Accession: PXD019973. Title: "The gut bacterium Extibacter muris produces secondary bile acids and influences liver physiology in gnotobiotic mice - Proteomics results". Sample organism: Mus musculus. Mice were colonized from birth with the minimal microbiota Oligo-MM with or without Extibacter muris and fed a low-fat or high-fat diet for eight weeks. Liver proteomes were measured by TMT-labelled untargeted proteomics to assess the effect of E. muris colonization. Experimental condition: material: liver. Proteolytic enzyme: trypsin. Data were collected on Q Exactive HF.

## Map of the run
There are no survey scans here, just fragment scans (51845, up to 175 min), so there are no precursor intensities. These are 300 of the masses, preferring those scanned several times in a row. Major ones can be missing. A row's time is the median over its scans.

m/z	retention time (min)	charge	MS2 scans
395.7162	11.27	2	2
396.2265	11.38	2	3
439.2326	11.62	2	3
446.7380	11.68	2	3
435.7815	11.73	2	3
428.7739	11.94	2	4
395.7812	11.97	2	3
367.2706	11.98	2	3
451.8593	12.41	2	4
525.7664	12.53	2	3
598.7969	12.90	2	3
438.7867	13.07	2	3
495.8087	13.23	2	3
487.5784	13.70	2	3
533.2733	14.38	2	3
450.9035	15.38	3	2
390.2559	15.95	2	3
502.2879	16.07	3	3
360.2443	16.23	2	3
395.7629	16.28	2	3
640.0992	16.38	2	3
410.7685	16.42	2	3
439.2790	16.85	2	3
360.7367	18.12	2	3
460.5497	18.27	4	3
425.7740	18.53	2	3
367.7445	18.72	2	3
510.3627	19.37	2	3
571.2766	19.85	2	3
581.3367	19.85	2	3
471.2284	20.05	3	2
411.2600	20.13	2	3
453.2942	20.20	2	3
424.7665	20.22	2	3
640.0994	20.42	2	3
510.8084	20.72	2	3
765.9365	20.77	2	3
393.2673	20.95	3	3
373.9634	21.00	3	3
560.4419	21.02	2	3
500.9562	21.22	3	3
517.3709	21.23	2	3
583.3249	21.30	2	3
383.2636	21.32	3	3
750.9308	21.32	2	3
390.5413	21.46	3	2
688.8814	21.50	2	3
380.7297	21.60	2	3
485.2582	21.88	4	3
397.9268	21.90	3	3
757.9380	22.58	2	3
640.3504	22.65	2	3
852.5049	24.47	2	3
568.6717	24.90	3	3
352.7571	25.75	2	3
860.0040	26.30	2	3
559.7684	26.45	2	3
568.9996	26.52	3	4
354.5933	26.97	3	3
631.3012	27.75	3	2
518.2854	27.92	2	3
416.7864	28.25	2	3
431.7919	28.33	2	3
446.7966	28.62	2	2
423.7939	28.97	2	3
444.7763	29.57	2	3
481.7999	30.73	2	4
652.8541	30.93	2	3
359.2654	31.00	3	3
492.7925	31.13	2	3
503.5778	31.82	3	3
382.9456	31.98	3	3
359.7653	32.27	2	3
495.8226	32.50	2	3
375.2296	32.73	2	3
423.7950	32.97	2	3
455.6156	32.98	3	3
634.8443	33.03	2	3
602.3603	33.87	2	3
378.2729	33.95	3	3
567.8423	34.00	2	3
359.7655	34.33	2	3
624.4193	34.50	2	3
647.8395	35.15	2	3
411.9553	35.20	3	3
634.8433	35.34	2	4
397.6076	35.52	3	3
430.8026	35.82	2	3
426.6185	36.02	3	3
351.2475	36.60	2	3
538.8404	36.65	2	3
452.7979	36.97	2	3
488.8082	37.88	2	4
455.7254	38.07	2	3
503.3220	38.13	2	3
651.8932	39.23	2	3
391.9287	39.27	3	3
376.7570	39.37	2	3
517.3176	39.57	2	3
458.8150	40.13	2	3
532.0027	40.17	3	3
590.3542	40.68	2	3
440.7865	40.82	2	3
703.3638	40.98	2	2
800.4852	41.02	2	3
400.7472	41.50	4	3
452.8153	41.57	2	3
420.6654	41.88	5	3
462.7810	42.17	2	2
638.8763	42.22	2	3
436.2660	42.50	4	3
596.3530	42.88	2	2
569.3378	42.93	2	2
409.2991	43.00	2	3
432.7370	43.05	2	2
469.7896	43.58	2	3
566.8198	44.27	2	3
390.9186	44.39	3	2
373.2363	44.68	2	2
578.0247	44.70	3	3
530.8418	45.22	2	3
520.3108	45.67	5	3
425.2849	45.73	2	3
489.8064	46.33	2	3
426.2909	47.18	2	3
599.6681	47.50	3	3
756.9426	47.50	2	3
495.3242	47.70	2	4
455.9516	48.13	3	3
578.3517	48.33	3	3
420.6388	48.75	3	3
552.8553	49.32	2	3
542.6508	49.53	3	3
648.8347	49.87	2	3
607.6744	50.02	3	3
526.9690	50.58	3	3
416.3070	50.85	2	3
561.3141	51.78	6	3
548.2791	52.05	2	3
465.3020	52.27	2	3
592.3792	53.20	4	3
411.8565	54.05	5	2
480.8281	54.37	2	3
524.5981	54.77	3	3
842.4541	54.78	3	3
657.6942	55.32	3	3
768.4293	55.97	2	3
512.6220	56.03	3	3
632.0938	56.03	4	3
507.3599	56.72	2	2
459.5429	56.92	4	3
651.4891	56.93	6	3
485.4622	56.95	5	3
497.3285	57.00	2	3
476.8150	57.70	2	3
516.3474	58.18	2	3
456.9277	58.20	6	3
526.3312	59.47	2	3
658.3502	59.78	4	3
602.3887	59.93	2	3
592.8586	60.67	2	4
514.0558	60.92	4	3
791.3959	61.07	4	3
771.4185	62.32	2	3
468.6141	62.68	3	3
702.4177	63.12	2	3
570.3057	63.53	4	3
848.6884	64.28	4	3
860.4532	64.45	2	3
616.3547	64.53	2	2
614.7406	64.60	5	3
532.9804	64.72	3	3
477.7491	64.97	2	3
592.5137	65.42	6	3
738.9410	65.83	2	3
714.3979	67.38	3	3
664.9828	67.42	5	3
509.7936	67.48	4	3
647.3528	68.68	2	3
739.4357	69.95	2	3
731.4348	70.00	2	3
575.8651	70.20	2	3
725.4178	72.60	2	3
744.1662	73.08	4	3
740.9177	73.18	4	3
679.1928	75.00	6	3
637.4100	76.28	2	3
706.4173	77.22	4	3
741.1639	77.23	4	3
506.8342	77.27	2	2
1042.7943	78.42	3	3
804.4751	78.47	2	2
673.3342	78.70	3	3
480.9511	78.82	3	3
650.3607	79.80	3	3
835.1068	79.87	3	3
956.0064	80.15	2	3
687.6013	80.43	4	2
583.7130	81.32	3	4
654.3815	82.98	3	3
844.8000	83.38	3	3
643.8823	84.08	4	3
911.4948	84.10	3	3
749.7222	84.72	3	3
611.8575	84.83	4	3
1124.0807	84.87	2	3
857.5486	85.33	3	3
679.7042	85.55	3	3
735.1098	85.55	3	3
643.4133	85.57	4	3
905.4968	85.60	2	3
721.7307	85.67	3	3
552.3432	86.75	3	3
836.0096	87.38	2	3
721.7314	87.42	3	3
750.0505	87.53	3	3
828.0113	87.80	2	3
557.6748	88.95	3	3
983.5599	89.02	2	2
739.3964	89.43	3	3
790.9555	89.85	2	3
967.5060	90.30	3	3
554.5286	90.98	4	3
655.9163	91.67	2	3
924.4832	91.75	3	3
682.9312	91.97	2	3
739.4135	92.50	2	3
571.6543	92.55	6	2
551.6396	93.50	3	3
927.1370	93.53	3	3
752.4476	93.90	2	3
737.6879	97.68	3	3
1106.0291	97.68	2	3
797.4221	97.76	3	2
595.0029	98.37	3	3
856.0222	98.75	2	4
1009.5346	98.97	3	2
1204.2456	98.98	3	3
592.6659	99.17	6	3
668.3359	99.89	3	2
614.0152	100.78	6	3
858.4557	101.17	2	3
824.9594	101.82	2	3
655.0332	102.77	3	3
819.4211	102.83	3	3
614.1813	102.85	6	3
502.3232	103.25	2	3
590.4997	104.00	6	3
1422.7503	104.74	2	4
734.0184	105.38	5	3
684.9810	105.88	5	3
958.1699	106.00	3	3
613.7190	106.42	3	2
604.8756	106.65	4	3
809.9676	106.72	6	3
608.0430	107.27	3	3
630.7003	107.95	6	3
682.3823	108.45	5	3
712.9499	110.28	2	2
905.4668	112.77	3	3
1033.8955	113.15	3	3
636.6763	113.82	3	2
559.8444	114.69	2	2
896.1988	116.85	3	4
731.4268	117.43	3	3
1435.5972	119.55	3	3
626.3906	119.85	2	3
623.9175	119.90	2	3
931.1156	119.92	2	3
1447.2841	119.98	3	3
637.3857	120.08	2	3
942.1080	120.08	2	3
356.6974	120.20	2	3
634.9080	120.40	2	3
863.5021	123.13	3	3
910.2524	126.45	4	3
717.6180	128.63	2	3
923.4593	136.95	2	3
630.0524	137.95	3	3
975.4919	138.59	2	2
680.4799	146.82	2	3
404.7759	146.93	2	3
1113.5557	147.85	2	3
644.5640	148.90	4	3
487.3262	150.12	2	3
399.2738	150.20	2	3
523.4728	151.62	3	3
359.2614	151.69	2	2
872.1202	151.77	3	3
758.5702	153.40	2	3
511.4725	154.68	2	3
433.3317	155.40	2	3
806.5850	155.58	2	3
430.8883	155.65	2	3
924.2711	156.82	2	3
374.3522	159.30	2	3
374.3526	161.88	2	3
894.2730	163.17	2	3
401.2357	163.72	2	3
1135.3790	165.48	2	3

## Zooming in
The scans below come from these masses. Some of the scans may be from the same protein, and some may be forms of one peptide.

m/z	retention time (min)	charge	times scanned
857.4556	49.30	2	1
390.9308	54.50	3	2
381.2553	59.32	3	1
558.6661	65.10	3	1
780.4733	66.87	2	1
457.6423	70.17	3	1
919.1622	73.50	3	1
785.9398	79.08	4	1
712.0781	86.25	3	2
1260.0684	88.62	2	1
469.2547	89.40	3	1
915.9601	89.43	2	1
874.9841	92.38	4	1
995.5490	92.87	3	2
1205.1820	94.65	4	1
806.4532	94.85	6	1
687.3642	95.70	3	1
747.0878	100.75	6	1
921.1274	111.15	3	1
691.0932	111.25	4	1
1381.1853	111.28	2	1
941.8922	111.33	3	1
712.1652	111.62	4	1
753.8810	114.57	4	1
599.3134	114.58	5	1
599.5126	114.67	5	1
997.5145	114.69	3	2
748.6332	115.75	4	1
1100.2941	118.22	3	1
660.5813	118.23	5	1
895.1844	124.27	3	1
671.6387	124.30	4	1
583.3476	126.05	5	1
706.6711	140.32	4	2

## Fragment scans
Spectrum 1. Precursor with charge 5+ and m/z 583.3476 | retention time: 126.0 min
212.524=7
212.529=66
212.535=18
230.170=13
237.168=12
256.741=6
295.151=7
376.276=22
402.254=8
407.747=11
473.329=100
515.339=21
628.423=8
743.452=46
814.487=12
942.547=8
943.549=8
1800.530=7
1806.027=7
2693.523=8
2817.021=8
Possible sequences: {"(tmt)-TALLDAAGVASLLTTAEAVVTEIPK(tmt)": "90%"}
Source protein: 60 kDa heat shock protein, mitochondrial (Hspd1, P63038)
Matched peaks: 230.170 -> intact tag | 237.168 -> y2 2+ | 376.276 -> y1 | 402.254 -> b2 | 473.329 -> y2 | 515.339 -> b3 | 628.423 -> b4 | 743.452 -> b5 | 814.487 -> b6 | 942.547 -> b8 | 943.549 -> b8 13C

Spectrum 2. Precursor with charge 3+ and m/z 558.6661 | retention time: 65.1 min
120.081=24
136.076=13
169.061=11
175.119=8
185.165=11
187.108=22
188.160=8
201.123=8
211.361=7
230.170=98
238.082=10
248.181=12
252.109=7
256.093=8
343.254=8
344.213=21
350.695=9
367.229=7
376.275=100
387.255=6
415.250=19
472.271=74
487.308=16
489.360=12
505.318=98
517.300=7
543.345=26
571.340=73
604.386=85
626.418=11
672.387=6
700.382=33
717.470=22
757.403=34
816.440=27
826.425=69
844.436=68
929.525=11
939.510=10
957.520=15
Possible sequences: {"(tmt)-NAGVEGSLIVEK(tmt)": "99%"}
Source protein: 60 kDa heat shock protein, mitochondrial (Hspd1, P63038)
Matched peaks: 201.123 -> int. SL | 230.170 -> intact tag | 344.213 -> b1 | 376.275 -> y1 | 387.255 -> a2 | 415.250 -> b2 | 472.271 -> b3 | 487.308 -> y2-H2O | 505.318 -> y2 | 543.345 -> a4 | 571.340 -> b4 | 604.386 -> y3 | 672.387 -> a5 | 700.382 -> b5 | 717.470 -> y4 | 757.403 -> b6 | 816.440 -> a7 | 826.425 -> b7-H2O | 844.436 -> b7 | 929.525 -> a8 | 939.510 -> b8-H2O | 957.520 -> b8

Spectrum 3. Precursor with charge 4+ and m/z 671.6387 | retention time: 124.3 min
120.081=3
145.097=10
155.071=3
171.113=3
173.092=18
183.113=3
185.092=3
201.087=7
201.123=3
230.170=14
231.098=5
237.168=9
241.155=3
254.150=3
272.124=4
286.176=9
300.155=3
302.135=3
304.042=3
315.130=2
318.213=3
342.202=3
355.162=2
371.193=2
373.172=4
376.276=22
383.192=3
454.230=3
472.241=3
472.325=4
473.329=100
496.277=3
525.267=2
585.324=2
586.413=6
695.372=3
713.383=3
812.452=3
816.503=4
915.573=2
Against scan 1, the neutral mass is about 229.18 Da lighter. Shared peaks include that scan's y1, y2 and y2 2+. Moved by the same mass: that scan's b6 to 585.324, b8 to 713.383.
Possible sequences: {"TALLDAAGVASLLTTAEAVVTEIPK(tmt)": "90%"}
Source protein: 60 kDa heat shock protein, mitochondrial (Hspd1, P63038)
Matched peaks: 145.097 -> a2 | 171.113 -> int. VA | 173.092 -> b2 | 183.113 -> int. SL-H2O | 201.087 -> int. AE | 201.123 -> int. SL | 230.170 -> intact tag | 231.098 -> int. TE | 237.168 -> y2 2+ | 272.124 -> int. AEA | 286.176 -> b3 | 300.155 -> int. LDA | 302.135 -> int. TAE | 315.130 -> int. DAAG | 342.202 -> int. LLD | 371.193 -> int. LDAA | 373.172 -> int. TAEA | 376.276 -> y1 | 473.329 -> y2 | 496.277 -> b5-H2O | 585.324 -> b6 | 586.413 -> y3 | 695.372 -> b8-H2O | 713.383 -> b8 | 812.452 -> b9 | 816.503 -> y5 | 915.573 -> y6

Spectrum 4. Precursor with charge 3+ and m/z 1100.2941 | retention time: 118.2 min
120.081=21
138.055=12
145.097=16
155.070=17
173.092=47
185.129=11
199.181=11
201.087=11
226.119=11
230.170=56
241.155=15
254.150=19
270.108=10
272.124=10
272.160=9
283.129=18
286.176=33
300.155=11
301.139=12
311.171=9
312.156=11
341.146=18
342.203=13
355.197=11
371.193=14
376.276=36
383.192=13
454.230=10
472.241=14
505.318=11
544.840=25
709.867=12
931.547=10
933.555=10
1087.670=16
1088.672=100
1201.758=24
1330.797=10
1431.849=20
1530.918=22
Relative to scan 3, the neutral mass is about 615.33 Da heavier. The peaks in common include scan 3's b2, b3 and y1. Shifted by that mass, divided by the ion's charge: scan 3's y2 to 1088.672 (y5 here), y2 2+ to 544.840 (y5 2+ here), y3 to 1201.758 (y6 here), y5 to 1431.849 (y8 here), y6 to 1530.918 (y9 here).
Possible sequences: {"TALLDAAGVASLLTTAEAVVTEIPK(tmt)EEK(tmt)": "90%"}
Source protein: 60 kDa heat shock protein, mitochondrial (Hspd1, P63038)
Matched peaks: 145.097 -> a2 | 173.092 -> b2 | 185.129 -> int. AL | 201.087 -> int. AE | 230.170 -> intact tag | 254.150 -> int. ASL-H2O | 272.124 -> int. AEA | 272.160 -> int. ASL | 286.176 -> b3 | 300.155 -> int. LDA | 342.203 -> int. LLD | 371.193 -> int. LDAA | 376.276 -> y1 | 505.318 -> y2 | 544.840 -> y5 2+ | 1088.672 -> y5 | 1201.758 -> y6 | 1330.797 -> y7 | 1431.849 -> y8 | 1530.918 -> y9

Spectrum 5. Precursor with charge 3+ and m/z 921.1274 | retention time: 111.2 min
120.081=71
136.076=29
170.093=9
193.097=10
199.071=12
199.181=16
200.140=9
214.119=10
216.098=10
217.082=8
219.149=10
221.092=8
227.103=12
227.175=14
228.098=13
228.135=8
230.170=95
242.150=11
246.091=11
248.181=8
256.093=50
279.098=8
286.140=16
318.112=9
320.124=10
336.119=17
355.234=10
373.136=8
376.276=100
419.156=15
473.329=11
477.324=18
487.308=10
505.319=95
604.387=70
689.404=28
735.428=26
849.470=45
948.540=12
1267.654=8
Possible sequences: {"ILQSSSEVGYDAMLGDFVNMVEK(tmt)": "90%"}
Source protein: 60 kDa heat shock protein, mitochondrial (Hspd1, P63038)
Matched peaks: 120.081 -> imm. F | 136.076 -> imm. Y | 193.097 -> int. GY-CO | 199.071 -> int. SE-H2O | 199.181 -> a2 | 214.119 -> int. VN | 216.098 -> int. QS | 217.082 -> int. SE | 221.092 -> int. GY | 227.175 -> b2 | 230.170 -> intact tag | 242.150 -> int. LQ | 246.091 -> int. NM | 279.098 -> int. YD | 286.140 -> int. EVG | 318.112 -> int. DAM | 320.124 -> int. GDF | 336.119 -> int. GYD | 355.234 -> b3 | 376.276 -> y1 | 487.308 -> y2-H2O | 505.319 -> y2 | 604.387 -> y3 | 735.428 -> y4 | 849.470 -> y5 | 948.540 -> y6 | 1267.654 -> y9

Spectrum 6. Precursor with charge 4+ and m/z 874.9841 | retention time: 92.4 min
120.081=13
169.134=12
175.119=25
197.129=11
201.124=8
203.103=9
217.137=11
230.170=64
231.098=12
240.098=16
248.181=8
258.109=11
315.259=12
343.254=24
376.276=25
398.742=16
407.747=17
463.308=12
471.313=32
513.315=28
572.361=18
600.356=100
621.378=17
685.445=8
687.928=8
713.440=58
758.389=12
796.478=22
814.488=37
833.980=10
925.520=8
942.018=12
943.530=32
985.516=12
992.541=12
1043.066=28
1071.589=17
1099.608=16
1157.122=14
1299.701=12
Possible sequences: {"(tmt)-IQEITEQLDITTSEYEK(tmt)EK(tmt)LNER": "99%"}
Source protein: 60 kDa heat shock protein, mitochondrial (Hspd1, P63038)
Matched peaks: 175.119 -> y1 | 203.103 -> int. TT | 230.170 -> intact tag | 231.098 -> int. TE | 240.098 -> int. QE-H2O | 258.109 -> int. QE | 315.259 -> a1 | 343.254 -> b1 | 471.313 -> b2 | 572.361 -> a3 | 600.356 -> b3 | 685.445 -> a4 | 687.928 -> y7 2+ | 713.440 -> b4 | 796.478 -> b5-H2O | 814.488 -> b5 | 833.980 -> y9 2+ | 925.520 -> b6-H2O | 942.018 -> y11 2+ | 943.530 -> b6 | 992.541 -> y12 2+ | 1043.066 -> y13 2+ | 1071.589 -> b7 | 1099.608 -> y14 2+ | 1157.122 -> y15 2+ | 1299.701 -> b9

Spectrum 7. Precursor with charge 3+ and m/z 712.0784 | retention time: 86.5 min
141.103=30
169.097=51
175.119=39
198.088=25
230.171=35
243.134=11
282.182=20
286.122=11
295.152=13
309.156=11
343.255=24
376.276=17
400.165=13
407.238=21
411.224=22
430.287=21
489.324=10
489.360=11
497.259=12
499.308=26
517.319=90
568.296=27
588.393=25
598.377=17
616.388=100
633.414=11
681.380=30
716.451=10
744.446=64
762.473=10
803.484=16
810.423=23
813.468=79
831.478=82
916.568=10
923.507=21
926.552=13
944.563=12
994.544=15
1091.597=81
Possible sequences: {"(tmt)-ISSVQSIVPALEIANAHR": "99%"}
Source protein: 60 kDa heat shock protein, mitochondrial (Hspd1, P63038)
Matched peaks: 141.103 -> int. PA-CO | 169.097 -> int. PA | 175.119 -> y1 | 230.171 -> intact tag | 243.134 -> int. LE | 282.182 -> int. PAL | 295.152 -> y2-NH3 | 343.255 -> b1 | 411.224 -> int. PALE | 430.287 -> b2 | 489.324 -> a3 | 497.259 -> y4 | 499.308 -> b3-H2O | 517.319 -> b3 | 568.296 -> y5 | 588.393 -> a4 | 598.377 -> b4-H2O | 616.388 -> b4 | 681.380 -> y6 | 716.451 -> a5 | 744.446 -> b5 | 803.484 -> a6 | 810.423 -> y7 | 813.468 -> b6-H2O | 831.478 -> b6 | 916.568 -> a7 | 923.507 -> y8 | 926.552 -> b7-H2O | 944.563 -> b7 | 994.544 -> y9 | 1091.597 -> y10

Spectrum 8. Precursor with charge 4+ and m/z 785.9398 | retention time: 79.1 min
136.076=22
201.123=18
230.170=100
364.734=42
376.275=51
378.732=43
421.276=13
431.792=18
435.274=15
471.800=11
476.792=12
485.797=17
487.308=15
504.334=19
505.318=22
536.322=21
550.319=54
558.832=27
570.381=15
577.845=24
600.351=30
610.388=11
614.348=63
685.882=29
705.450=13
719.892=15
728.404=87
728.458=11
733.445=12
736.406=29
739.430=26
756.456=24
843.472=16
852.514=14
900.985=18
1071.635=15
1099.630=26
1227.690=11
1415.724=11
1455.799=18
Possible sequences: {"(tmt)-RIQEITEQLDITTSEYEK(tmt)EK(tmt)": "99%"}
Source protein: 60 kDa heat shock protein, mitochondrial (Hspd1, P63038)
Matched peaks: 136.076 -> imm. Y | 230.170 -> intact tag | 376.275 -> y1 | 378.732 -> b4 2+ | 431.792 -> y3 2+ | 435.274 -> b5 2+ | 476.792 -> b6-H2O 2+ | 485.797 -> b6 2+ | 487.308 -> y2-H2O | 505.318 -> y2 | 550.319 -> b7 2+ | 577.845 -> y5 2+ | 610.388 -> b3-NH3 | 614.348 -> b8 2+ | 685.882 -> y7 2+ | 719.892 -> b10-NH3 2+ | 728.404 -> b10 2+ | 728.458 -> a4 | 736.406 -> y8 2+ | 739.430 -> b4-NH3 | 756.456 -> b4 | 843.472 -> y10 2+ | 852.514 -> b5-NH3 | 900.985 -> y11 2+ | 1071.635 -> a7 | 1099.630 -> b7 | 1227.690 -> b8 | 1455.799 -> b10

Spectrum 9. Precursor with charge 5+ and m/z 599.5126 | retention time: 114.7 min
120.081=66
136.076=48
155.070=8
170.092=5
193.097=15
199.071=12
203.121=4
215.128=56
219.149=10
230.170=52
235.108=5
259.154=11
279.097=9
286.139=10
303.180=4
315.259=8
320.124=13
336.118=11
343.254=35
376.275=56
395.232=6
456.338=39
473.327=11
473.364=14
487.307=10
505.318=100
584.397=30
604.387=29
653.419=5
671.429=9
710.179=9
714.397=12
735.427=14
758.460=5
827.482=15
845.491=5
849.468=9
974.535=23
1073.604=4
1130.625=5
Possible sequences: {"(tmt)-ILQSSSEVGYDAMLGDFVNMVEK(tmt) isolated at M+3": "99%"}
Source protein: 60 kDa heat shock protein, mitochondrial (Hspd1, P63038)
Matched peaks: 120.081 -> imm. F | 136.076 -> imm. Y | 230.170 -> intact tag | 279.097 -> int. YD | 286.139 -> int. EVG | 315.259 -> a1 | 320.124 -> int. GDF | 336.118 -> int. GYD | 343.254 -> b1 | 376.275 -> y1 | 456.338 -> b2 | 487.307 -> y2-H2O | 505.318 -> y2 | 584.397 -> b3 | 604.387 -> y3 | 653.419 -> b4-H2O | 671.429 -> b4 | 735.427 -> y4 | 758.460 -> b5 | 827.482 -> b6-H2O | 845.491 -> b6 | 849.468 -> y5 | 974.535 -> b7 | 1073.604 -> b8 | 1130.625 -> b9

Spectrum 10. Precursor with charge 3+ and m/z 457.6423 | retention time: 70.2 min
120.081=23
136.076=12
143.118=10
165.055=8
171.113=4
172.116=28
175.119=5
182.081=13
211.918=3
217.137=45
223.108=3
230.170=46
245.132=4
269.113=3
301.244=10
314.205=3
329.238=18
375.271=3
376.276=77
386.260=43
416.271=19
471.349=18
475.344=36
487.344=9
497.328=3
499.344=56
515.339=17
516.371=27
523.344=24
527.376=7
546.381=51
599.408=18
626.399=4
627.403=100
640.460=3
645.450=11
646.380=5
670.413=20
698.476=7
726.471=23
Possible sequences: {"(tmt)-VGLQVVAVK(tmt)": "99%"}
Source protein: 60 kDa heat shock protein, mitochondrial (Hspd1, P63038)
Matched peaks: 143.118 -> int. GL-CO | 171.113 -> int. GL | 230.170 -> intact tag | 301.244 -> a1 | 329.238 -> b1 | 376.276 -> y1 | 386.260 -> b2 | 471.349 -> a3 | 475.344 -> y2 | 499.344 -> b3 | 546.381 -> y3 | 599.408 -> a4 | 627.403 -> b4 | 645.450 -> y4 | 698.476 -> a5 | 726.471 -> b5

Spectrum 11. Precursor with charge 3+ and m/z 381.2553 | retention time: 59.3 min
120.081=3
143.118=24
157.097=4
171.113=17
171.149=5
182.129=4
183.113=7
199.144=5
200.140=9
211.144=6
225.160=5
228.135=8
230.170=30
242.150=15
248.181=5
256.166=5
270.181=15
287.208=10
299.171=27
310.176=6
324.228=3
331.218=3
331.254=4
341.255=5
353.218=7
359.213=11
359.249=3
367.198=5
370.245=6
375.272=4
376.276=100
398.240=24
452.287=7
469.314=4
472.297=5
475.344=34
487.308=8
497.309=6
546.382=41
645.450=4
Relative to scan 10, the neutral mass is about 229.16 Da lighter. The peaks in common include that scan's y1, y2, y3 and y4. Moved by the same mass: that scan's b2 to 157.097, b3 to 270.181, b4 to 398.240, b5 to 497.309.
Possible sequences: {"VGLQVVAVK(tmt)": "99%"}
Source protein: 60 kDa heat shock protein, mitochondrial (Hspd1, P63038)
Matched peaks: 143.118 -> int. GL-CO | 157.097 -> b2 | 171.113 -> int. GL | 171.149 -> int. VV-CO | 199.144 -> int. VV | 200.140 -> int. QV-CO | 228.135 -> int. QV | 230.170 -> intact tag | 242.150 -> int. LQ | 270.181 -> b3 | 299.171 -> int. GLQ | 359.249 -> y1-NH3 | 370.245 -> a4 | 376.276 -> y1 | 398.240 -> b4 | 469.314 -> a5 | 475.344 -> y2 | 497.309 -> b5 | 546.382 -> y3 | 645.450 -> y4

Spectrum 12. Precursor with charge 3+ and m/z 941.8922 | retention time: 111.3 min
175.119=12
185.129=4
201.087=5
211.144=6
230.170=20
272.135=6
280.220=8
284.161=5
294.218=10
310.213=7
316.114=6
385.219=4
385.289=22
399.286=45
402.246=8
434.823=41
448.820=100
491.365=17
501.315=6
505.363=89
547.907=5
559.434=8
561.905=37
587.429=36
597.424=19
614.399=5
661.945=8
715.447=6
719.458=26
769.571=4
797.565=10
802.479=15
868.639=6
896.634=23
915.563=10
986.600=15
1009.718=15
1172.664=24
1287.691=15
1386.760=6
Possible sequences: {"(tmt)-K(tmt)PLVIIAEDVDGEALSTLVLNR": "99%"}
Source protein: 60 kDa heat shock protein, mitochondrial (Hspd1, P63038)
Matched peaks: 175.119 -> y1 | 185.129 -> int. IA | 201.087 -> int. AE | 211.144 -> int. PL | 230.170 -> intact tag | 272.135 -> y2-NH3 | 294.218 -> b1 2+ | 310.213 -> int. PLV | 316.114 -> int. AED | 385.219 -> y3-NH3 | 399.286 -> b3 2+ | 402.246 -> y3 | 448.820 -> b4 2+ | 501.315 -> y4 | 505.363 -> b5 2+ | 559.434 -> a1 | 561.905 -> b6 2+ | 587.429 -> b1 | 597.424 -> b7 2+ | 614.399 -> y5 | 661.945 -> b8 2+ | 715.447 -> y6 | 719.458 -> b9 2+ | 769.571 -> a3 | 797.565 -> b3 | 802.479 -> y7 | 868.639 -> a4 | 896.634 -> b4 | 915.563 -> y8 | 986.600 -> y9 | 1009.718 -> b5 | 1172.664 -> y11 | 1287.691 -> y12 | 1386.760 -> y13

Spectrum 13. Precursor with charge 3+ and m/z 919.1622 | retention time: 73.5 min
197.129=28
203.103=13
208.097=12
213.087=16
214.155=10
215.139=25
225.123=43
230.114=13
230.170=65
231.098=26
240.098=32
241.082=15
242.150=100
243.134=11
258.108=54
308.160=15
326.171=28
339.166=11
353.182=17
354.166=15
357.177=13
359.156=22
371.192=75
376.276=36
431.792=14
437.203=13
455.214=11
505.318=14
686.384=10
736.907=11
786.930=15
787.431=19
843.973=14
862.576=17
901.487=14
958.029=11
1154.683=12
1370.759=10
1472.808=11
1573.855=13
Relative to scan 8, the neutral mass is about 385.27 Da lighter. The peaks in common include that scan's y1, y2 and y3 2+. Shifted by that mass: scan 8's b4 to 371.192 (b3 here).
Possible sequences: {"IQEITEQLDITTSEYEK(tmt)EK(tmt)": "90%"}
Source protein: 60 kDa heat shock protein, mitochondrial (Hspd1, P63038)
Matched peaks: 197.129 -> int. IT-H2O | 203.103 -> int. TT | 213.087 -> int. TE-H2O | 214.155 -> a2 | 215.139 -> int. IT | 225.123 -> b2-NH3 | 230.114 -> int. QE-CO | 230.170 -> intact tag | 231.098 -> int. TE | 240.098 -> int. QE-H2O | 242.150 -> b2 | 243.134 -> int. EI | 258.108 -> int. QE | 353.182 -> b3-H2O | 354.166 -> b3-NH3 | 357.177 -> int. QLD | 359.156 -> int. TEQ | 371.192 -> b3 | 376.276 -> y1 | 431.792 -> y3 2+ | 505.318 -> y2 | 786.930 -> y9 2+ | 787.431 -> y9 2+ 13C | 862.576 -> y3 | 1154.683 -> y5 | 1370.759 -> y7

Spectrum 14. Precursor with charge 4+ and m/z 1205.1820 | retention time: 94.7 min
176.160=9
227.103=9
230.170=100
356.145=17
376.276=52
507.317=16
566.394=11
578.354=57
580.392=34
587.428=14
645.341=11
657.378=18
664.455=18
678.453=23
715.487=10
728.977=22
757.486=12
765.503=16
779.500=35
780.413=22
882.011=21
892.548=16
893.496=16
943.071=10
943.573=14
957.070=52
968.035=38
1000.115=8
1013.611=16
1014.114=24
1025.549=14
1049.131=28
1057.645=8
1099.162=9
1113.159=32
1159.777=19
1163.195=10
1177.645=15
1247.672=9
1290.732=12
Possible sequences: {"(tmt)-K(tmt)QSK(tmt)PVTTPEEIAQVATISAN(deam)GDK(tmt)DIGNIISDAMK(tmt) isolated at M+1": "90%"}
Source protein: 60 kDa heat shock protein, mitochondrial (Hspd1, P63038)
Matched peaks: 227.103 -> int. PE | 230.170 -> intact tag | 356.145 -> int. PEE | 376.276 -> y1 | 507.317 -> y2 | 578.354 -> y3 | 580.392 -> b4 2+ | 587.428 -> b1 | 645.341 -> int. N(deam)GDK(tmt) | 678.453 -> b6 2+ | 715.487 -> b2 | 728.977 -> b7 2+ | 779.500 -> b8 2+ | 780.413 -> y5 | 882.011 -> y12 2+ | 892.548 -> b10 2+ | 893.496 -> y6 | 957.070 -> b11 2+ | 968.035 -> y14 2+ | 1013.611 -> b12 2+ | 1014.114 -> b12 2+ 13C | 1025.549 -> y15 2+ | 1049.131 -> b13 2+ | 1113.159 -> b14 2+ | 1159.777 -> b4 | 1177.645 -> y9 | 1290.732 -> y10

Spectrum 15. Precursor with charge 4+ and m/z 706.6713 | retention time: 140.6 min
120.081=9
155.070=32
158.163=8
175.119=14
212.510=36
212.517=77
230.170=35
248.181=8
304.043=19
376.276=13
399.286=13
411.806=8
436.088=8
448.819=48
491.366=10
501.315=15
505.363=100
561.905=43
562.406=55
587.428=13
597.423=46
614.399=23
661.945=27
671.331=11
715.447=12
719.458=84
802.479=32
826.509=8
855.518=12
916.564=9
Same neutral mass as scan 12, in a different charge state, but 29 min later. Recurring here: scan 12's b7 2+, b8 2+, b9 2+, y1, y4, y5, y6 and y7.
Possible sequences: {"(tmt)-K(tmt)PLVIIAEDVDGEALSTLVLNR": "99%"}
Source protein: 60 kDa heat shock protein, mitochondrial (Hspd1, P63038)
Matched peaks: 175.119 -> y1 | 230.170 -> intact tag | 399.286 -> b3 2+ | 448.819 -> b4 2+ | 501.315 -> y4 | 505.363 -> b5 2+ | 561.905 -> b6 2+ | 562.406 -> b6 2+ 13C | 587.428 -> b1 | 597.423 -> b7 2+ | 614.399 -> y5 | 661.945 -> b8 2+ | 715.447 -> y6 | 719.458 -> b9 2+ | 802.479 -> y7 | 826.509 -> b11 2+

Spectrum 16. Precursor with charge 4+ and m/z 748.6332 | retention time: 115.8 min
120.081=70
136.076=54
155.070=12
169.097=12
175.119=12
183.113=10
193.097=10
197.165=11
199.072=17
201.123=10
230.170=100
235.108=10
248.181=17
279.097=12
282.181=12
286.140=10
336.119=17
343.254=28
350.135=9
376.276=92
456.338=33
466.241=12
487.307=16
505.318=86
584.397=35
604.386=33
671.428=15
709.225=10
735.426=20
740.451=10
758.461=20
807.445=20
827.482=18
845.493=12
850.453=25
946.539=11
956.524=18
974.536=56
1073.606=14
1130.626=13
Against scan 5, the neutral mass is about 230.14 Da heavier. The peaks in common include scan 5's y1, y2, y3 and y4.
Possible sequences: {"(tmt)-ILQSSSEVGYDAMLGDFVN(deam)MVEK(tmt)": "98%"}
Source protein: 60 kDa heat shock protein, mitochondrial (Hspd1, P63038)
Matched peaks: 120.081 -> imm. F | 136.076 -> imm. Y | 230.170 -> intact tag | 279.097 -> int. YD | 286.140 -> int. EVG | 336.119 -> int. GYD | 343.254 -> b1 | 350.135 -> int. YDA | 376.276 -> y1 | 456.338 -> b2 | 487.307 -> y2-H2O | 505.318 -> y2 | 584.397 -> b3 | 604.386 -> y3 | 671.428 -> b4 | 735.426 -> y4 | 740.451 -> b5-H2O | 758.461 -> b5 | 827.482 -> b6-H2O | 845.493 -> b6 | 850.453 -> y5 | 946.539 -> a7 | 956.524 -> b7-H2O | 974.536 -> b7 | 1073.606 -> b8 | 1130.626 -> b9

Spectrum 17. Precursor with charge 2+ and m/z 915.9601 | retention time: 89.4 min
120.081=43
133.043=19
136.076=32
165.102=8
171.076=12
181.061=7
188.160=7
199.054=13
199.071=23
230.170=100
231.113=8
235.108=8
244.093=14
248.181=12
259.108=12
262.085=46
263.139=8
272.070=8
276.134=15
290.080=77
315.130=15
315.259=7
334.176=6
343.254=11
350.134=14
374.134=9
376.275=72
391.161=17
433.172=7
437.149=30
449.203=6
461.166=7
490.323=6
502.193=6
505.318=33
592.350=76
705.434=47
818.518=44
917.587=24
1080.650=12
Possible sequences: {"C(cam)EFQDAYVLLSEK(tmt)": "99%"}
Source protein: 60 kDa heat shock protein, mitochondrial (Hspd1, P63038)
Matched peaks: 120.081 -> imm. F | 133.043 -> a1 | 136.076 -> imm. Y | 230.170 -> intact tag | 235.108 -> int. AY | 244.093 -> int. QD | 262.085 -> a2 | 263.139 -> int. YV | 272.070 -> b2-H2O | 276.134 -> int. FQ | 290.080 -> b2 | 315.130 -> int. QDA | 334.176 -> int. AYV | 350.134 -> int. DAY | 376.275 -> y1 | 391.161 -> int. FQD | 437.149 -> b3 | 449.203 -> int. DAYV | 505.318 -> y2 | 592.350 -> y3 | 705.434 -> y4 | 818.518 -> y5 | 917.587 -> y6 | 1080.650 -> y7

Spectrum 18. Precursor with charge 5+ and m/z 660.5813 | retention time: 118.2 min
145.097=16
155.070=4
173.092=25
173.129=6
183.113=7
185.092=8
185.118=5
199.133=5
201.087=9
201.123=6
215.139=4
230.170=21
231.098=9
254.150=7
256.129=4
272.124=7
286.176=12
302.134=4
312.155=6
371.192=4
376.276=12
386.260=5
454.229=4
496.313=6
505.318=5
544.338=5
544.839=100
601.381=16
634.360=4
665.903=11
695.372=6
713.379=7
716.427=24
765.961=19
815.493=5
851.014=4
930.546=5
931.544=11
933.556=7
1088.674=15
Same neutral mass as scan 4, in a different charge state and at about the same time. The peaks in common include that scan's b2, b3, y1, y2, y5 and y5 2+.
Possible sequences: {"TALLDAAGVASLLTTAEAVVTEIPK(tmt)EEK(tmt)": "99%"}
Source protein: 60 kDa heat shock protein, mitochondrial (Hspd1, P63038)
Matched peaks: 145.097 -> a2 | 173.092 -> b2 | 173.129 -> int. SL-CO | 183.113 -> int. SL-H2O | 201.087 -> int. AE | 201.123 -> int. SL | 215.139 -> int. LT | 230.170 -> intact tag | 231.098 -> int. TE | 272.124 -> int. AEA | 286.176 -> b3 | 302.134 -> int. TAE | 371.192 -> int. LDAA | 376.276 -> y1 | 496.313 -> y4 2+ | 505.318 -> y2 | 544.839 -> y5 2+ | 601.381 -> y6 2+ | 634.360 -> y3 | 665.903 -> y7 2+ | 695.372 -> b8-H2O | 713.379 -> b8 | 716.427 -> y8 2+ | 765.961 -> y9 2+ | 815.493 -> y10 2+ | 851.014 -> y11 2+ | 1088.674 -> y5

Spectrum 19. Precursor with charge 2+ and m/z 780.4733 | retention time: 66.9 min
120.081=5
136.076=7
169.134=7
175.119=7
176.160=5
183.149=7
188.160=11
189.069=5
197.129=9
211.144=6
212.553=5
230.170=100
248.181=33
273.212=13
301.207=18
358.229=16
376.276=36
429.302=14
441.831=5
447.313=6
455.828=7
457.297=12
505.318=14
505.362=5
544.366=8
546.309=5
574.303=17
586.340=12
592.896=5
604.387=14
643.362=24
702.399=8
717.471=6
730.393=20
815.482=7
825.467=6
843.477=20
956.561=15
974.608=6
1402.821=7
Against scan 2, this peptide measures about 114.04 Da lighter. The peaks in common include that scan's y1, y2, y3 and y4. Moved by the same mass: that scan's b2 to 301.207 (b1 here), b3 to 358.229 (b2 here), b4 to 457.297 (b3 here), b5 to 586.340 (b4 here), b6 to 643.362 (b5 here).
Possible sequences: {"(tmt)-AGVEGSLIVEK(tmt)": "99%"}
Source protein: 60 kDa heat shock protein, mitochondrial (Hspd1, P63038)
Matched peaks: 230.170 -> intact tag | 273.212 -> a1 | 301.207 -> b1 | 358.229 -> b2 | 376.276 -> y1 | 429.302 -> a3 | 457.297 -> b3 | 505.318 -> y2 | 586.340 -> b4 | 604.387 -> y3 | 643.362 -> b5 | 702.399 -> a6 | 717.471 -> y4 | 730.393 -> b6 | 815.482 -> a7 | 825.467 -> b7-H2O | 843.477 -> b7 | 956.561 -> b8 | 974.608 -> y7

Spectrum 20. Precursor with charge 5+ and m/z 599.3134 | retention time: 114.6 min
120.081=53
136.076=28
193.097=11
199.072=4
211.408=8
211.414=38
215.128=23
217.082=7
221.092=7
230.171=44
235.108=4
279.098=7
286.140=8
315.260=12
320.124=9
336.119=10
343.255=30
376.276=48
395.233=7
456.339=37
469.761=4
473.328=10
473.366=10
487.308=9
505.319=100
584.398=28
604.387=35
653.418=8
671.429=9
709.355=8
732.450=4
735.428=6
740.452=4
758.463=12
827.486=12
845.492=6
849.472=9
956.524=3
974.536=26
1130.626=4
Possible sequences: {"(tmt)-ILQSSSEVGYDAMLGDFVNMVEK(tmt) isolated at M+2": "99%"}
Source protein: 60 kDa heat shock protein, mitochondrial (Hspd1, P63038)
Matched peaks: 120.081 -> imm. F | 136.076 -> imm. Y | 193.097 -> int. GY-CO | 199.072 -> int. SE-H2O | 217.082 -> int. SE | 221.092 -> int. GY | 230.171 -> intact tag | 279.098 -> int. YD | 286.140 -> int. EVG | 315.260 -> a1 | 320.124 -> int. GDF | 336.119 -> int. GYD | 343.255 -> b1 | 376.276 -> y1 | 456.339 -> b2 | 487.308 -> y2-H2O | 505.319 -> y2 | 584.398 -> b3 | 604.387 -> y3 | 653.418 -> b4-H2O | 671.429 -> b4 | 735.428 -> y4 | 740.452 -> b5-H2O | 758.463 -> b5 | 827.486 -> b6-H2O | 845.492 -> b6 | 849.472 -> y5 | 956.524 -> b7-H2O | 974.536 -> b7 | 1130.626 -> b9

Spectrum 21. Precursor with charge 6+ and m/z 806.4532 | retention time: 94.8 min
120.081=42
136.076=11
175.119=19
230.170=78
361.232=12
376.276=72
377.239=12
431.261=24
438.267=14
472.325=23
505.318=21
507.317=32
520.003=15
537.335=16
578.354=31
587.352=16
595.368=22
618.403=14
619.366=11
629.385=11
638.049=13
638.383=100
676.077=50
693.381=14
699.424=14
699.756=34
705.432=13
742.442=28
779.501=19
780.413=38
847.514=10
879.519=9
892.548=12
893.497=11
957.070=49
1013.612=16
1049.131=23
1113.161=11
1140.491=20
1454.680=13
Possible sequences: {"(tmt)-K(tmt)QSK(tmt)PVTTP(ox)EEIAQVATISANGDK(tmt)DIGNIISDAMK(tmt) isolated at M+2": "40%", "(tmt)-K(tmt)QSK(tmt)PVTTPEEIAQVATISAN(deam)GDK(tmt)DIGNIISDAM(ox)K(tmt) isolated at M+1": "15%"}
Source protein: 60 kDa heat shock protein, mitochondrial (Hspd1, P63038), if the peptide is right
Matched peaks under the best match: 230.170 -> intact tag | 376.276 -> y1 | 507.317 -> y2 | 520.003 -> b8 3+ | 578.354 -> y3 | 693.381 -> y4 | 779.501 -> b8 2+ | 780.413 -> y5 | 893.497 -> y6

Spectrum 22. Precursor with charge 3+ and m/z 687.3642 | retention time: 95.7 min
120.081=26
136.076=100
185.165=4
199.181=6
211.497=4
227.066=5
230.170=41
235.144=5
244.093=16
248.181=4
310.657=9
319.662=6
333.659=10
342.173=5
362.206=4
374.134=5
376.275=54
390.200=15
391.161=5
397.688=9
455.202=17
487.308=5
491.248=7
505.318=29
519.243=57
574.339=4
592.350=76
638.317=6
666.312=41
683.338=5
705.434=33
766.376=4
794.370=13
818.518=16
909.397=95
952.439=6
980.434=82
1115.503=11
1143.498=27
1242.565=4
Relative to scan 17, this peptide measures about 229.17 Da heavier. The peaks in common include that scan's y1, y2, y3, y4 and y5. Shifted by that mass: that scan's b2 to 519.243, b3 to 666.312.
Possible sequences: {"(tmt)-C(cam)EFQDAYVLLSEK(tmt)": "99%"}
Source protein: 60 kDa heat shock protein, mitochondrial (Hspd1, P63038)
Matched peaks: 120.081 -> imm. F | 136.076 -> imm. Y | 230.170 -> intact tag | 244.093 -> int. QD | 362.206 -> a1 | 376.275 -> y1 | 390.200 -> b1 | 391.161 -> int. FQD | 487.308 -> y2-H2O | 491.248 -> a2 | 505.318 -> y2 | 519.243 -> b2 | 574.339 -> y3-H2O | 592.350 -> y3 | 638.317 -> a3 | 666.312 -> b3 | 705.434 -> y4 | 766.376 -> a4 | 794.370 -> b4 | 818.518 -> y5 | 909.397 -> b5 | 952.439 -> a6 | 980.434 -> b6 | 1115.503 -> a7 | 1143.498 -> b7 | 1242.565 -> b8

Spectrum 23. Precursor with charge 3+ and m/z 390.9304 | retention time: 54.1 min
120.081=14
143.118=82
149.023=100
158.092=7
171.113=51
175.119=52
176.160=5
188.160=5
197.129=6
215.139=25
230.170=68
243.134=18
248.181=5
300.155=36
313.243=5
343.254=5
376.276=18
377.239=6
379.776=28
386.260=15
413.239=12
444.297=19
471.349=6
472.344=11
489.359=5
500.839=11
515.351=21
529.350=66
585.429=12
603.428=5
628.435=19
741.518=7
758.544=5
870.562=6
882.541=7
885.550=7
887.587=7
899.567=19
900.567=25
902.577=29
Possible sequences: {"IGIEIIK(tmt)R": "99%"}
Source protein: 60 kDa heat shock protein, mitochondrial (Hspd1, P63038)
Matched peaks: 143.118 -> a2 | 158.092 -> y1-NH3 | 171.113 -> b2 | 175.119 -> y1 | 215.139 -> int. IE-CO | 230.170 -> intact tag | 243.134 -> int. IE | 300.155 -> int. GIE | 379.776 -> y4 2+ | 413.239 -> b4 | 444.297 -> y5 2+ | 471.349 -> int. IK(tmt) | 500.839 -> y6 2+ | 515.351 -> y2-NH3 | 529.350 -> y7 2+ | 628.435 -> y3-NH3 | 741.518 -> y4-NH3 | 758.544 -> y4 | 870.562 -> y5-NH3 | 887.587 -> y5

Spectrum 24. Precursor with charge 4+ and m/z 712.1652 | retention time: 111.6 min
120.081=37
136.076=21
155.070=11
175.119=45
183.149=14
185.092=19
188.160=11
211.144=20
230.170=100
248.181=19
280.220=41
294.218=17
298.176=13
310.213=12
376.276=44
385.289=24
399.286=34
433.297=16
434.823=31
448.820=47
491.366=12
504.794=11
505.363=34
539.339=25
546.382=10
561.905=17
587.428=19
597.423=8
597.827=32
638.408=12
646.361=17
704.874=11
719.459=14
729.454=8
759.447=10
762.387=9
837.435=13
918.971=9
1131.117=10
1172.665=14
Possible sequences: {"(tmt)-K(tmt)PLVIIAEDVDGEALSTLVLNR + a sodium ion in place of a proton (+21.982 Da) (site open)": "40%"}
Source protein: 60 kDa heat shock protein, mitochondrial (Hspd1, P63038), if the peptide is right
Matched peaks: 175.119 -> y1 | 230.170 -> intact tag | 294.218 -> b1 2+ | 310.213 -> int. PLV | 399.286 -> b3 2+ | 448.820 -> b4 2+ | 505.363 -> b5 2+ | 561.905 -> b6 2+ | 587.428 -> b1 | 597.423 -> b7 2+ | 597.827 -> y11 2+ | 704.874 -> y13 2+ | 719.459 -> b9 2+ | 762.387 -> y14 2+ | 918.971 -> y17 2+

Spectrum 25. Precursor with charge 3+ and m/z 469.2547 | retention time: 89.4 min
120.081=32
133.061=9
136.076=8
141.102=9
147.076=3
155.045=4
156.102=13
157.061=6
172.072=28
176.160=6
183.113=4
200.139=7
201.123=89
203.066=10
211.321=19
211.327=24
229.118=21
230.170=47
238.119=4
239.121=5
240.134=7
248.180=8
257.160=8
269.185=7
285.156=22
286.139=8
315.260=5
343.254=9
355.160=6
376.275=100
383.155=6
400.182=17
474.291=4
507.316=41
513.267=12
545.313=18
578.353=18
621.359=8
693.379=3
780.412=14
Possible sequences: {"DIGNIISDAMK(tmt)": "99%"}
Source protein: 60 kDa heat shock protein, mitochondrial (Hspd1, P63038)
Matched peaks: 172.072 -> int. GN | 201.123 -> a2 | 203.066 -> int. SD | 229.118 -> b2 | 230.170 -> intact tag | 285.156 -> int. IGN | 286.139 -> b3 | 376.275 -> y1 | 383.155 -> b4-NH3 | 400.182 -> b4 | 507.316 -> y2 | 513.267 -> b5 | 578.353 -> y3 | 693.379 -> y4 | 780.412 -> y5

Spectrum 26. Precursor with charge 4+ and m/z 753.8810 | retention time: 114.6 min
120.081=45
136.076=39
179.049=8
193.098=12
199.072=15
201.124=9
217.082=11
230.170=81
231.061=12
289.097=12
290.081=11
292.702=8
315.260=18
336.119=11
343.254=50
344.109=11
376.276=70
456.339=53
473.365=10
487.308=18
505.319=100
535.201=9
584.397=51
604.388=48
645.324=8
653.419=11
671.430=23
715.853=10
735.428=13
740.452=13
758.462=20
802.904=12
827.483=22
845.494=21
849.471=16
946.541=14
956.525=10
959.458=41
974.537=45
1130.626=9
Relative to scan 5, the neutral mass is about 251.13 Da heavier. Recurring here: scan 5's y1, y2, y3, y4 and y5.
Possible sequences: {"(tmt)-ILQSSSEVGYDAMLGDFVNMVEK(tmt) and a sodium ion in place of a proton (+21.982 Da), position not fixed by the fragments": "90%"}
Source protein: 60 kDa heat shock protein, mitochondrial (Hspd1, P63038)
Matched peaks: 120.081 -> imm. F | 136.076 -> imm. Y | 199.072 -> int. SE-H2O | 217.082 -> int. SE | 230.170 -> intact tag | 315.260 -> a1 | 336.119 -> int. GYD | 343.254 -> b1 | 376.276 -> y1 | 456.339 -> b2 | 487.308 -> y2-H2O | 505.319 -> y2 | 584.397 -> b3 | 604.388 -> y3 | 645.324 -> y9 2+ | 653.419 -> b4-H2O | 671.430 -> b4 | 735.428 -> y4 | 740.452 -> b5-H2O | 758.462 -> b5 | 802.904 -> y12 2+ | 827.483 -> b6-H2O | 845.494 -> b6 | 849.471 -> y5 | 946.541 -> a7 | 956.525 -> b7-H2O | 974.537 -> b7 | 1130.626 -> b9

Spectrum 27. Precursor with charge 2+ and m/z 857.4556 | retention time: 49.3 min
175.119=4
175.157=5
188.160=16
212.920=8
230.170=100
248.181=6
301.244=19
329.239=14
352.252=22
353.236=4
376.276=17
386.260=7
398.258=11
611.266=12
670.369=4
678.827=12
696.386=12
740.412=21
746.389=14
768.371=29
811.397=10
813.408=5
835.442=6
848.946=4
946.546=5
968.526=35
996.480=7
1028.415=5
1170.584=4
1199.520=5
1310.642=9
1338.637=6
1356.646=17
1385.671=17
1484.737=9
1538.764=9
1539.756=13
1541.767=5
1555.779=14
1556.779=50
Possible sequences: {"(tmt)-VGGTSDVEVNEK(tmt), carrying a sodium ion in place of a proton (+21.982 Da) at an undetermined site": "90%"}
Source protein: 60 kDa heat shock protein, mitochondrial (Hspd1, P63038)
Matched peaks: 230.170 -> intact tag | 301.244 -> a1 | 329.239 -> b1 | 376.276 -> y1 | 386.260 -> b2 | 746.389 -> b6 | 848.946 -> parent-NH3 2+ | 968.526 -> y6 | 996.480 -> b8 | 1170.584 -> y8 | 1310.642 -> y10-H2O | 1338.637 -> b11 | 1385.671 -> y11

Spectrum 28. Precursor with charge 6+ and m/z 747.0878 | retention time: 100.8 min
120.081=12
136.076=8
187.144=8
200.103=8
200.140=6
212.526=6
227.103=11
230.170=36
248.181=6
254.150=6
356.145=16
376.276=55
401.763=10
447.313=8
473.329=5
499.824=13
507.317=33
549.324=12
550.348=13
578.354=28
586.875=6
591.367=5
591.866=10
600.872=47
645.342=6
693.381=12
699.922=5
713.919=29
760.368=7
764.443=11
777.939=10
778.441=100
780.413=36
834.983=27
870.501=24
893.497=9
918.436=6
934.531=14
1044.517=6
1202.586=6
Possible sequences: {"(tmt)-QSK(tmt)PVTTP(ox)EEIAQVATISANGDK(tmt)DIGNIISDAMK(tmt) isolated at M+3": "90%"}
Source protein: 60 kDa heat shock protein, mitochondrial (Hspd1, P63038)
Matched peaks: 200.103 -> int. AQ | 230.170 -> intact tag | 376.276 -> y1 | 401.763 -> b3 2+ | 499.824 -> b5 2+ | 507.317 -> y2 | 550.348 -> b6 2+ | 578.354 -> y3 | 591.866 -> b7-H2O 2+ | 600.872 -> b7 2+ | 645.342 -> int. GDK(tmt)D | 693.381 -> y4 | 780.413 -> y5 | 893.497 -> y6

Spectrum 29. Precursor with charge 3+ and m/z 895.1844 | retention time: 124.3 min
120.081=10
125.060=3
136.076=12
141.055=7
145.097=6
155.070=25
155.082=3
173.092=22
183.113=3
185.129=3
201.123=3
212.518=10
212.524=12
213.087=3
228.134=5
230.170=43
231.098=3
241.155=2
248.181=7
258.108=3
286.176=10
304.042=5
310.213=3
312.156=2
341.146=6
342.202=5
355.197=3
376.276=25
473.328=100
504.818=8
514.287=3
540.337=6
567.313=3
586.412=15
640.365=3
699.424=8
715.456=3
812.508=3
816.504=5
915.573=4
The same neutral mass as scan 3, at another charge and at about the same time. The peaks in common include that scan's b2, b3, y1, y2, y3, y5 and y6.
Possible sequences: {"TALLDAAGVASLLTTAEAVVTEIPK(tmt)": "90%"}
Source protein: 60 kDa heat shock protein, mitochondrial (Hspd1, P63038)
Matched peaks: 145.097 -> a2 | 155.082 -> b2-H2O | 173.092 -> b2 | 183.113 -> int. SL-H2O | 185.129 -> int. AL | 201.123 -> int. SL | 213.087 -> int. TE-H2O | 228.134 -> int. AGV | 230.170 -> intact tag | 231.098 -> int. TE | 258.108 -> int. DAA | 286.176 -> b3 | 342.202 -> int. LLD | 376.276 -> y1 | 473.328 -> y2 | 514.287 -> b5 | 567.313 -> b6-H2O | 586.412 -> y3 | 715.456 -> y4 | 816.504 -> y5 | 915.573 -> y6

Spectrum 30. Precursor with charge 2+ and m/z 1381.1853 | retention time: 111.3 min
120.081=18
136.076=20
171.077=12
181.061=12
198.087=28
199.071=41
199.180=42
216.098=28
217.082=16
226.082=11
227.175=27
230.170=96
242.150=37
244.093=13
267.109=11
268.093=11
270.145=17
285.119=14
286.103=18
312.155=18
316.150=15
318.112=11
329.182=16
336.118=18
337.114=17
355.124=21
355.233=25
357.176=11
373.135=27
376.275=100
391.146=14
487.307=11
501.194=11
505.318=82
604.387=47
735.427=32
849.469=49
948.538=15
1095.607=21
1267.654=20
Same neutral mass as scan 5, in a different charge state and at about the same time. Recurring here: scan 5's b3, y1, y2, y3, y4, y5, y6 and y9.
Possible sequences: {"ILQSSSEVGYDAMLGDFVNMVEK(tmt)": "90%"}
Source protein: 60 kDa heat shock protein, mitochondrial (Hspd1, P63038)
Matched peaks: 120.081 -> imm. F | 136.076 -> imm. Y | 198.087 -> int. QS-H2O | 199.071 -> int. SE-H2O | 199.180 -> a2 | 216.098 -> int. QS | 217.082 -> int. SE | 227.175 -> b2 | 230.170 -> intact tag | 242.150 -> int. LQ | 316.150 -> int. SEV | 318.112 -> int. DAM | 329.182 -> int. LQS | 336.118 -> int. GYD | 355.233 -> b3 | 376.275 -> y1 | 391.146 -> int. SSSE | 487.307 -> y2-H2O | 505.318 -> y2 | 604.387 -> y3 | 735.427 -> y4 | 849.469 -> y5 | 948.538 -> y6 | 1095.607 -> y7 | 1267.654 -> y9

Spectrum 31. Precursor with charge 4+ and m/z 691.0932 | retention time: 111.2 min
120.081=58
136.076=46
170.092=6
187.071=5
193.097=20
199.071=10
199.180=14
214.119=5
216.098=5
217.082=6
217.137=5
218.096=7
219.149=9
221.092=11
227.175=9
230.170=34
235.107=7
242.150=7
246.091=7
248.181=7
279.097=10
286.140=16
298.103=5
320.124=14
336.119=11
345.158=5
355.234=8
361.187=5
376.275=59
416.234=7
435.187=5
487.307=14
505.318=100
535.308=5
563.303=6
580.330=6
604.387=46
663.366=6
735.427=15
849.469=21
The same neutral mass as scan 30, in a different charge state and at about the same time. Recurring here: scan 30's b2, b3, y1, y2, y3, y4 and y5.
Possible sequences: {"ILQSSSEVGYDAMLGDFVNMVEK(tmt)": "90%"}
Source protein: 60 kDa heat shock protein, mitochondrial (Hspd1, P63038)
Matched peaks: 120.081 -> imm. F | 136.076 -> imm. Y | 187.071 -> int. DA | 193.097 -> int. GY-CO | 199.071 -> int. SE-H2O | 199.180 -> a2 | 214.119 -> int. VN | 216.098 -> int. QS | 217.082 -> int. SE | 218.096 -> int. NM-CO | 221.092 -> int. GY | 227.175 -> b2 | 230.170 -> intact tag | 242.150 -> int. LQ | 246.091 -> int. NM | 279.097 -> int. YD | 286.140 -> int. EVG | 320.124 -> int. GDF | 336.119 -> int. GYD | 345.158 -> int. VNM | 355.234 -> b3 | 361.187 -> int. FVN | 376.275 -> y1 | 416.234 -> y5-H2O 2+ | 435.187 -> int. VGYD | 487.307 -> y2-H2O | 505.318 -> y2 | 604.387 -> y3 | 735.427 -> y4 | 849.469 -> y5

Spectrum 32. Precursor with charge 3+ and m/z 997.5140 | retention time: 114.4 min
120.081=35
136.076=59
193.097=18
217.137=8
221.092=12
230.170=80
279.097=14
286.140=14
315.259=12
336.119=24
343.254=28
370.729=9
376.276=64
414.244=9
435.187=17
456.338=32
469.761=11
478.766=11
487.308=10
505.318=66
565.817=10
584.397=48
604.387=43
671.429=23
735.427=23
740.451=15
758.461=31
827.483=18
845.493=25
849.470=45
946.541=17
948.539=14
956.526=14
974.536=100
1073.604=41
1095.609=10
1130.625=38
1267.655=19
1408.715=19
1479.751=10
Compared with scan 5, this peptide measures about 229.16 Da heavier. Recurring here: scan 5's y1, y2, y3, y4, y5, y6 and y9. Moved by the same mass: that scan's b2 to 456.338, b3 to 584.397.
Possible sequences: {"(tmt)-ILQSSSEVGYDAMLGDFVNMVEK(tmt)": "99%"}
Source protein: 60 kDa heat shock protein, mitochondrial (Hspd1, P63038)
Matched peaks: 120.081 -> imm. F | 136.076 -> imm. Y | 193.097 -> int. GY-CO | 221.092 -> int. GY | 230.170 -> intact tag | 279.097 -> int. YD | 286.140 -> int. EVG | 315.259 -> a1 | 336.119 -> int. GYD | 343.254 -> b1 | 376.276 -> y1 | 435.187 -> int. VGYD | 456.338 -> b2 | 487.308 -> y2-H2O | 505.318 -> y2 | 584.397 -> b3 | 604.387 -> y3 | 671.429 -> b4 | 735.427 -> y4 | 740.451 -> b5-H2O | 758.461 -> b5 | 827.483 -> b6-H2O | 845.493 -> b6 | 849.470 -> y5 | 946.541 -> a7 | 948.539 -> y6 | 956.526 -> b7-H2O | 974.536 -> b7 | 1073.604 -> b8 | 1095.609 -> y7 | 1130.625 -> b9 | 1267.655 -> y9 | 1408.715 -> b11 | 1479.751 -> b12

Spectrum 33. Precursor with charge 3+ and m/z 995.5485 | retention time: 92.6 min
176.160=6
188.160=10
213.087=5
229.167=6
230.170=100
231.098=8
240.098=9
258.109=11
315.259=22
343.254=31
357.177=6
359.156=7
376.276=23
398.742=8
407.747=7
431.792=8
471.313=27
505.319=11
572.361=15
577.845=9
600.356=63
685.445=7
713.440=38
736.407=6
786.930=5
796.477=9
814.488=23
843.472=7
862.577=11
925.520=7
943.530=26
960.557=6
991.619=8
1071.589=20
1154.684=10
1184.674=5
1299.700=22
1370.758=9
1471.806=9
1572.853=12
Compared with scan 13, this peptide measures about 229.16 Da heavier. The peaks in common include that scan's y1, y2, y3, y3 2+, y5, y7 and y9 2+. Moved by the same mass: scan 13's b2 to 471.313, b3 to 600.356.
Possible sequences: {"(tmt)-IQEITEQLDITTSEYEK(tmt)EK(tmt)": "99%"}
Source protein: 60 kDa heat shock protein, mitochondrial (Hspd1, P63038)
Matched peaks: 213.087 -> int. TE-H2O | 230.170 -> intact tag | 231.098 -> int. TE | 240.098 -> int. QE-H2O | 258.109 -> int. QE | 315.259 -> a1 | 343.254 -> b1 | 357.177 -> int. QLD | 359.156 -> int. TEQ | 376.276 -> y1 | 431.792 -> y3 2+ | 471.313 -> b2 | 505.319 -> y2 | 572.361 -> a3 | 577.845 -> y5 2+ | 600.356 -> b3 | 685.445 -> a4 | 713.440 -> b4 | 736.407 -> y8 2+ | 786.930 -> y9 2+ | 796.477 -> b5-H2O | 814.488 -> b5 | 843.472 -> y10 2+ | 862.577 -> y3 | 925.520 -> b6-H2O | 943.530 -> b6 | 991.619 -> y4 | 1071.589 -> b7 | 1154.684 -> y5 | 1184.674 -> b8 | 1299.700 -> b9 | 1370.758 -> y7 | 1471.806 -> y8 | 1572.853 -> y9

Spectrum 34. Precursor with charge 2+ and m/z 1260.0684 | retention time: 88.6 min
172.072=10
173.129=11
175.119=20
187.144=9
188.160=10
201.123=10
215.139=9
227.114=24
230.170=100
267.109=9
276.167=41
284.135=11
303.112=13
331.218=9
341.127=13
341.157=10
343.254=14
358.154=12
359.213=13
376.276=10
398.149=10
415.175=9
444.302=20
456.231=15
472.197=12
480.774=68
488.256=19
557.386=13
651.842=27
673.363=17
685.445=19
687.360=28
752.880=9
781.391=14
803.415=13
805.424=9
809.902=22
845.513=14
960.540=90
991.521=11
Possible sequences: {"(tmt)-EEK(tmt)DPGMGAMGGMGGGMGGGMF": "90%"}
Source protein: 60 kDa heat shock protein, mitochondrial (Hspd1, P63038)
Matched peaks: 172.072 -> int. GGG | 230.170 -> intact tag | 303.112 -> int. GGMG | 331.218 -> a1 | 359.213 -> b1 | 488.256 -> b2 | 781.391 -> b11 2+ | 809.902 -> b12 2+ | 845.513 -> b3 | 960.540 -> b4

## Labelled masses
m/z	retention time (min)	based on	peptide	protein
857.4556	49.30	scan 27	(tmt)-VGGTSDVEVNEK(tmt) with a sodium ion in place of a proton (+21.982 Da); the site is not settled	Hspd1
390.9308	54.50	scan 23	IGIEIIK(tmt)R	Hspd1
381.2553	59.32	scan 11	VGLQVVAVK(tmt)	Hspd1
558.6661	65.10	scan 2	(tmt)-NAGVEGSLIVEK(tmt)	Hspd1
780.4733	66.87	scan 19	(tmt)-AGVEGSLIVEK(tmt)	Hspd1
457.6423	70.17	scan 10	(tmt)-VGLQVVAVK(tmt)	Hspd1
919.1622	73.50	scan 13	IQEITEQLDITTSEYEK(tmt)EK(tmt)	Hspd1
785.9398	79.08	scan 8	(tmt)-RIQEITEQLDITTSEYEK(tmt)EK(tmt)	Hspd1
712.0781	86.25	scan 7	(tmt)-ISSVQSIVPALEIANAHR	Hspd1
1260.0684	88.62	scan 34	(tmt)-EEK(tmt)DPGMGAMGGMGGGMGGGMF	Hspd1
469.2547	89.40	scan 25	DIGNIISDAMK(tmt)	Hspd1
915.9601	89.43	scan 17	C(cam)EFQDAYVLLSEK(tmt)	Hspd1
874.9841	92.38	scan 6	(tmt)-IQEITEQLDITTSEYEK(tmt)EK(tmt)LNER	Hspd1
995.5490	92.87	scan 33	(tmt)-IQEITEQLDITTSEYEK(tmt)EK(tmt)	Hspd1
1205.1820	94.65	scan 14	(tmt)-K(tmt)QSK(tmt)PVTTPEEIAQVATISAN(deam)GDK(tmt)DIGNIISDAMK(tmt) isolated at M+1	Hspd1
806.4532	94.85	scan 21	(tmt)-K(tmt)QSK(tmt)PVTTP(ox)EEIAQVATISANGDK(tmt)DIGNIISDAMK(tmt) isolated at M+2 (only a guess)	Hspd1, if the peptide is right
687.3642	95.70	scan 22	(tmt)-C(cam)EFQDAYVLLSEK(tmt)	Hspd1
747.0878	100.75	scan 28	(tmt)-QSK(tmt)PVTTP(ox)EEIAQVATISANGDK(tmt)DIGNIISDAMK(tmt) isolated at M+3	Hspd1
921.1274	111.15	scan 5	ILQSSSEVGYDAMLGDFVNMVEK(tmt)	Hspd1
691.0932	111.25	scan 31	ILQSSSEVGYDAMLGDFVNMVEK(tmt)	Hspd1
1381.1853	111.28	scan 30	ILQSSSEVGYDAMLGDFVNMVEK(tmt)	Hspd1
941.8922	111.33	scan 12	(tmt)-K(tmt)PLVIIAEDVDGEALSTLVLNR	Hspd1
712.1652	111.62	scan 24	(tmt)-K(tmt)PLVIIAEDVDGEALSTLVLNR with a sodium ion in place of a proton (+21.982 Da) (unlocalised) (only a guess)	Hspd1, if the peptide is right
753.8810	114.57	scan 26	(tmt)-ILQSSSEVGYDAMLGDFVNMVEK(tmt) with a sodium ion in place of a proton (+21.982 Da) (unlocalised)	Hspd1
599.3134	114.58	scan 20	(tmt)-ILQSSSEVGYDAMLGDFVNMVEK(tmt) isolated at M+2	Hspd1
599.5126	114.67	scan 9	(tmt)-ILQSSSEVGYDAMLGDFVNMVEK(tmt) isolated at M+3	Hspd1
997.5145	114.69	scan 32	(tmt)-ILQSSSEVGYDAMLGDFVNMVEK(tmt)	Hspd1
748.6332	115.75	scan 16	(tmt)-ILQSSSEVGYDAMLGDFVN(deam)MVEK(tmt)	Hspd1
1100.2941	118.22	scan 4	TALLDAAGVASLLTTAEAVVTEIPK(tmt)EEK(tmt)	Hspd1
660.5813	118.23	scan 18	TALLDAAGVASLLTTAEAVVTEIPK(tmt)EEK(tmt)	Hspd1
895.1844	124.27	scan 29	TALLDAAGVASLLTTAEAVVTEIPK(tmt)	Hspd1
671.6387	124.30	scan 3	TALLDAAGVASLLTTAEAVVTEIPK(tmt)	Hspd1
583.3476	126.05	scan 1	(tmt)-TALLDAAGVASLLTTAEAVVTEIPK(tmt)	Hspd1
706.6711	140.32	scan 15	(tmt)-K(tmt)PLVIIAEDVDGEALSTLVLNR	Hspd1

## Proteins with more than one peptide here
- Scans 1, 2, 3, 4, 5, 6, 7, 8, 9, 10, 11, 12, 13, 14, 15, 16, 17, 18, 19, 20, 22, 23, 25, 26, 27, 28, 29, 30, 31, 32, 33 and 34: 18 peptides of 60 kDa heat shock protein, mitochondrial (Hspd1, P63038). These scans cover residues 157-191, 237-249, 251-290, 293-301, 370-393, 406-417, 463-470, 482-516 and 527-573 of its 573 residues. Scans 21 and 24 may belong here too.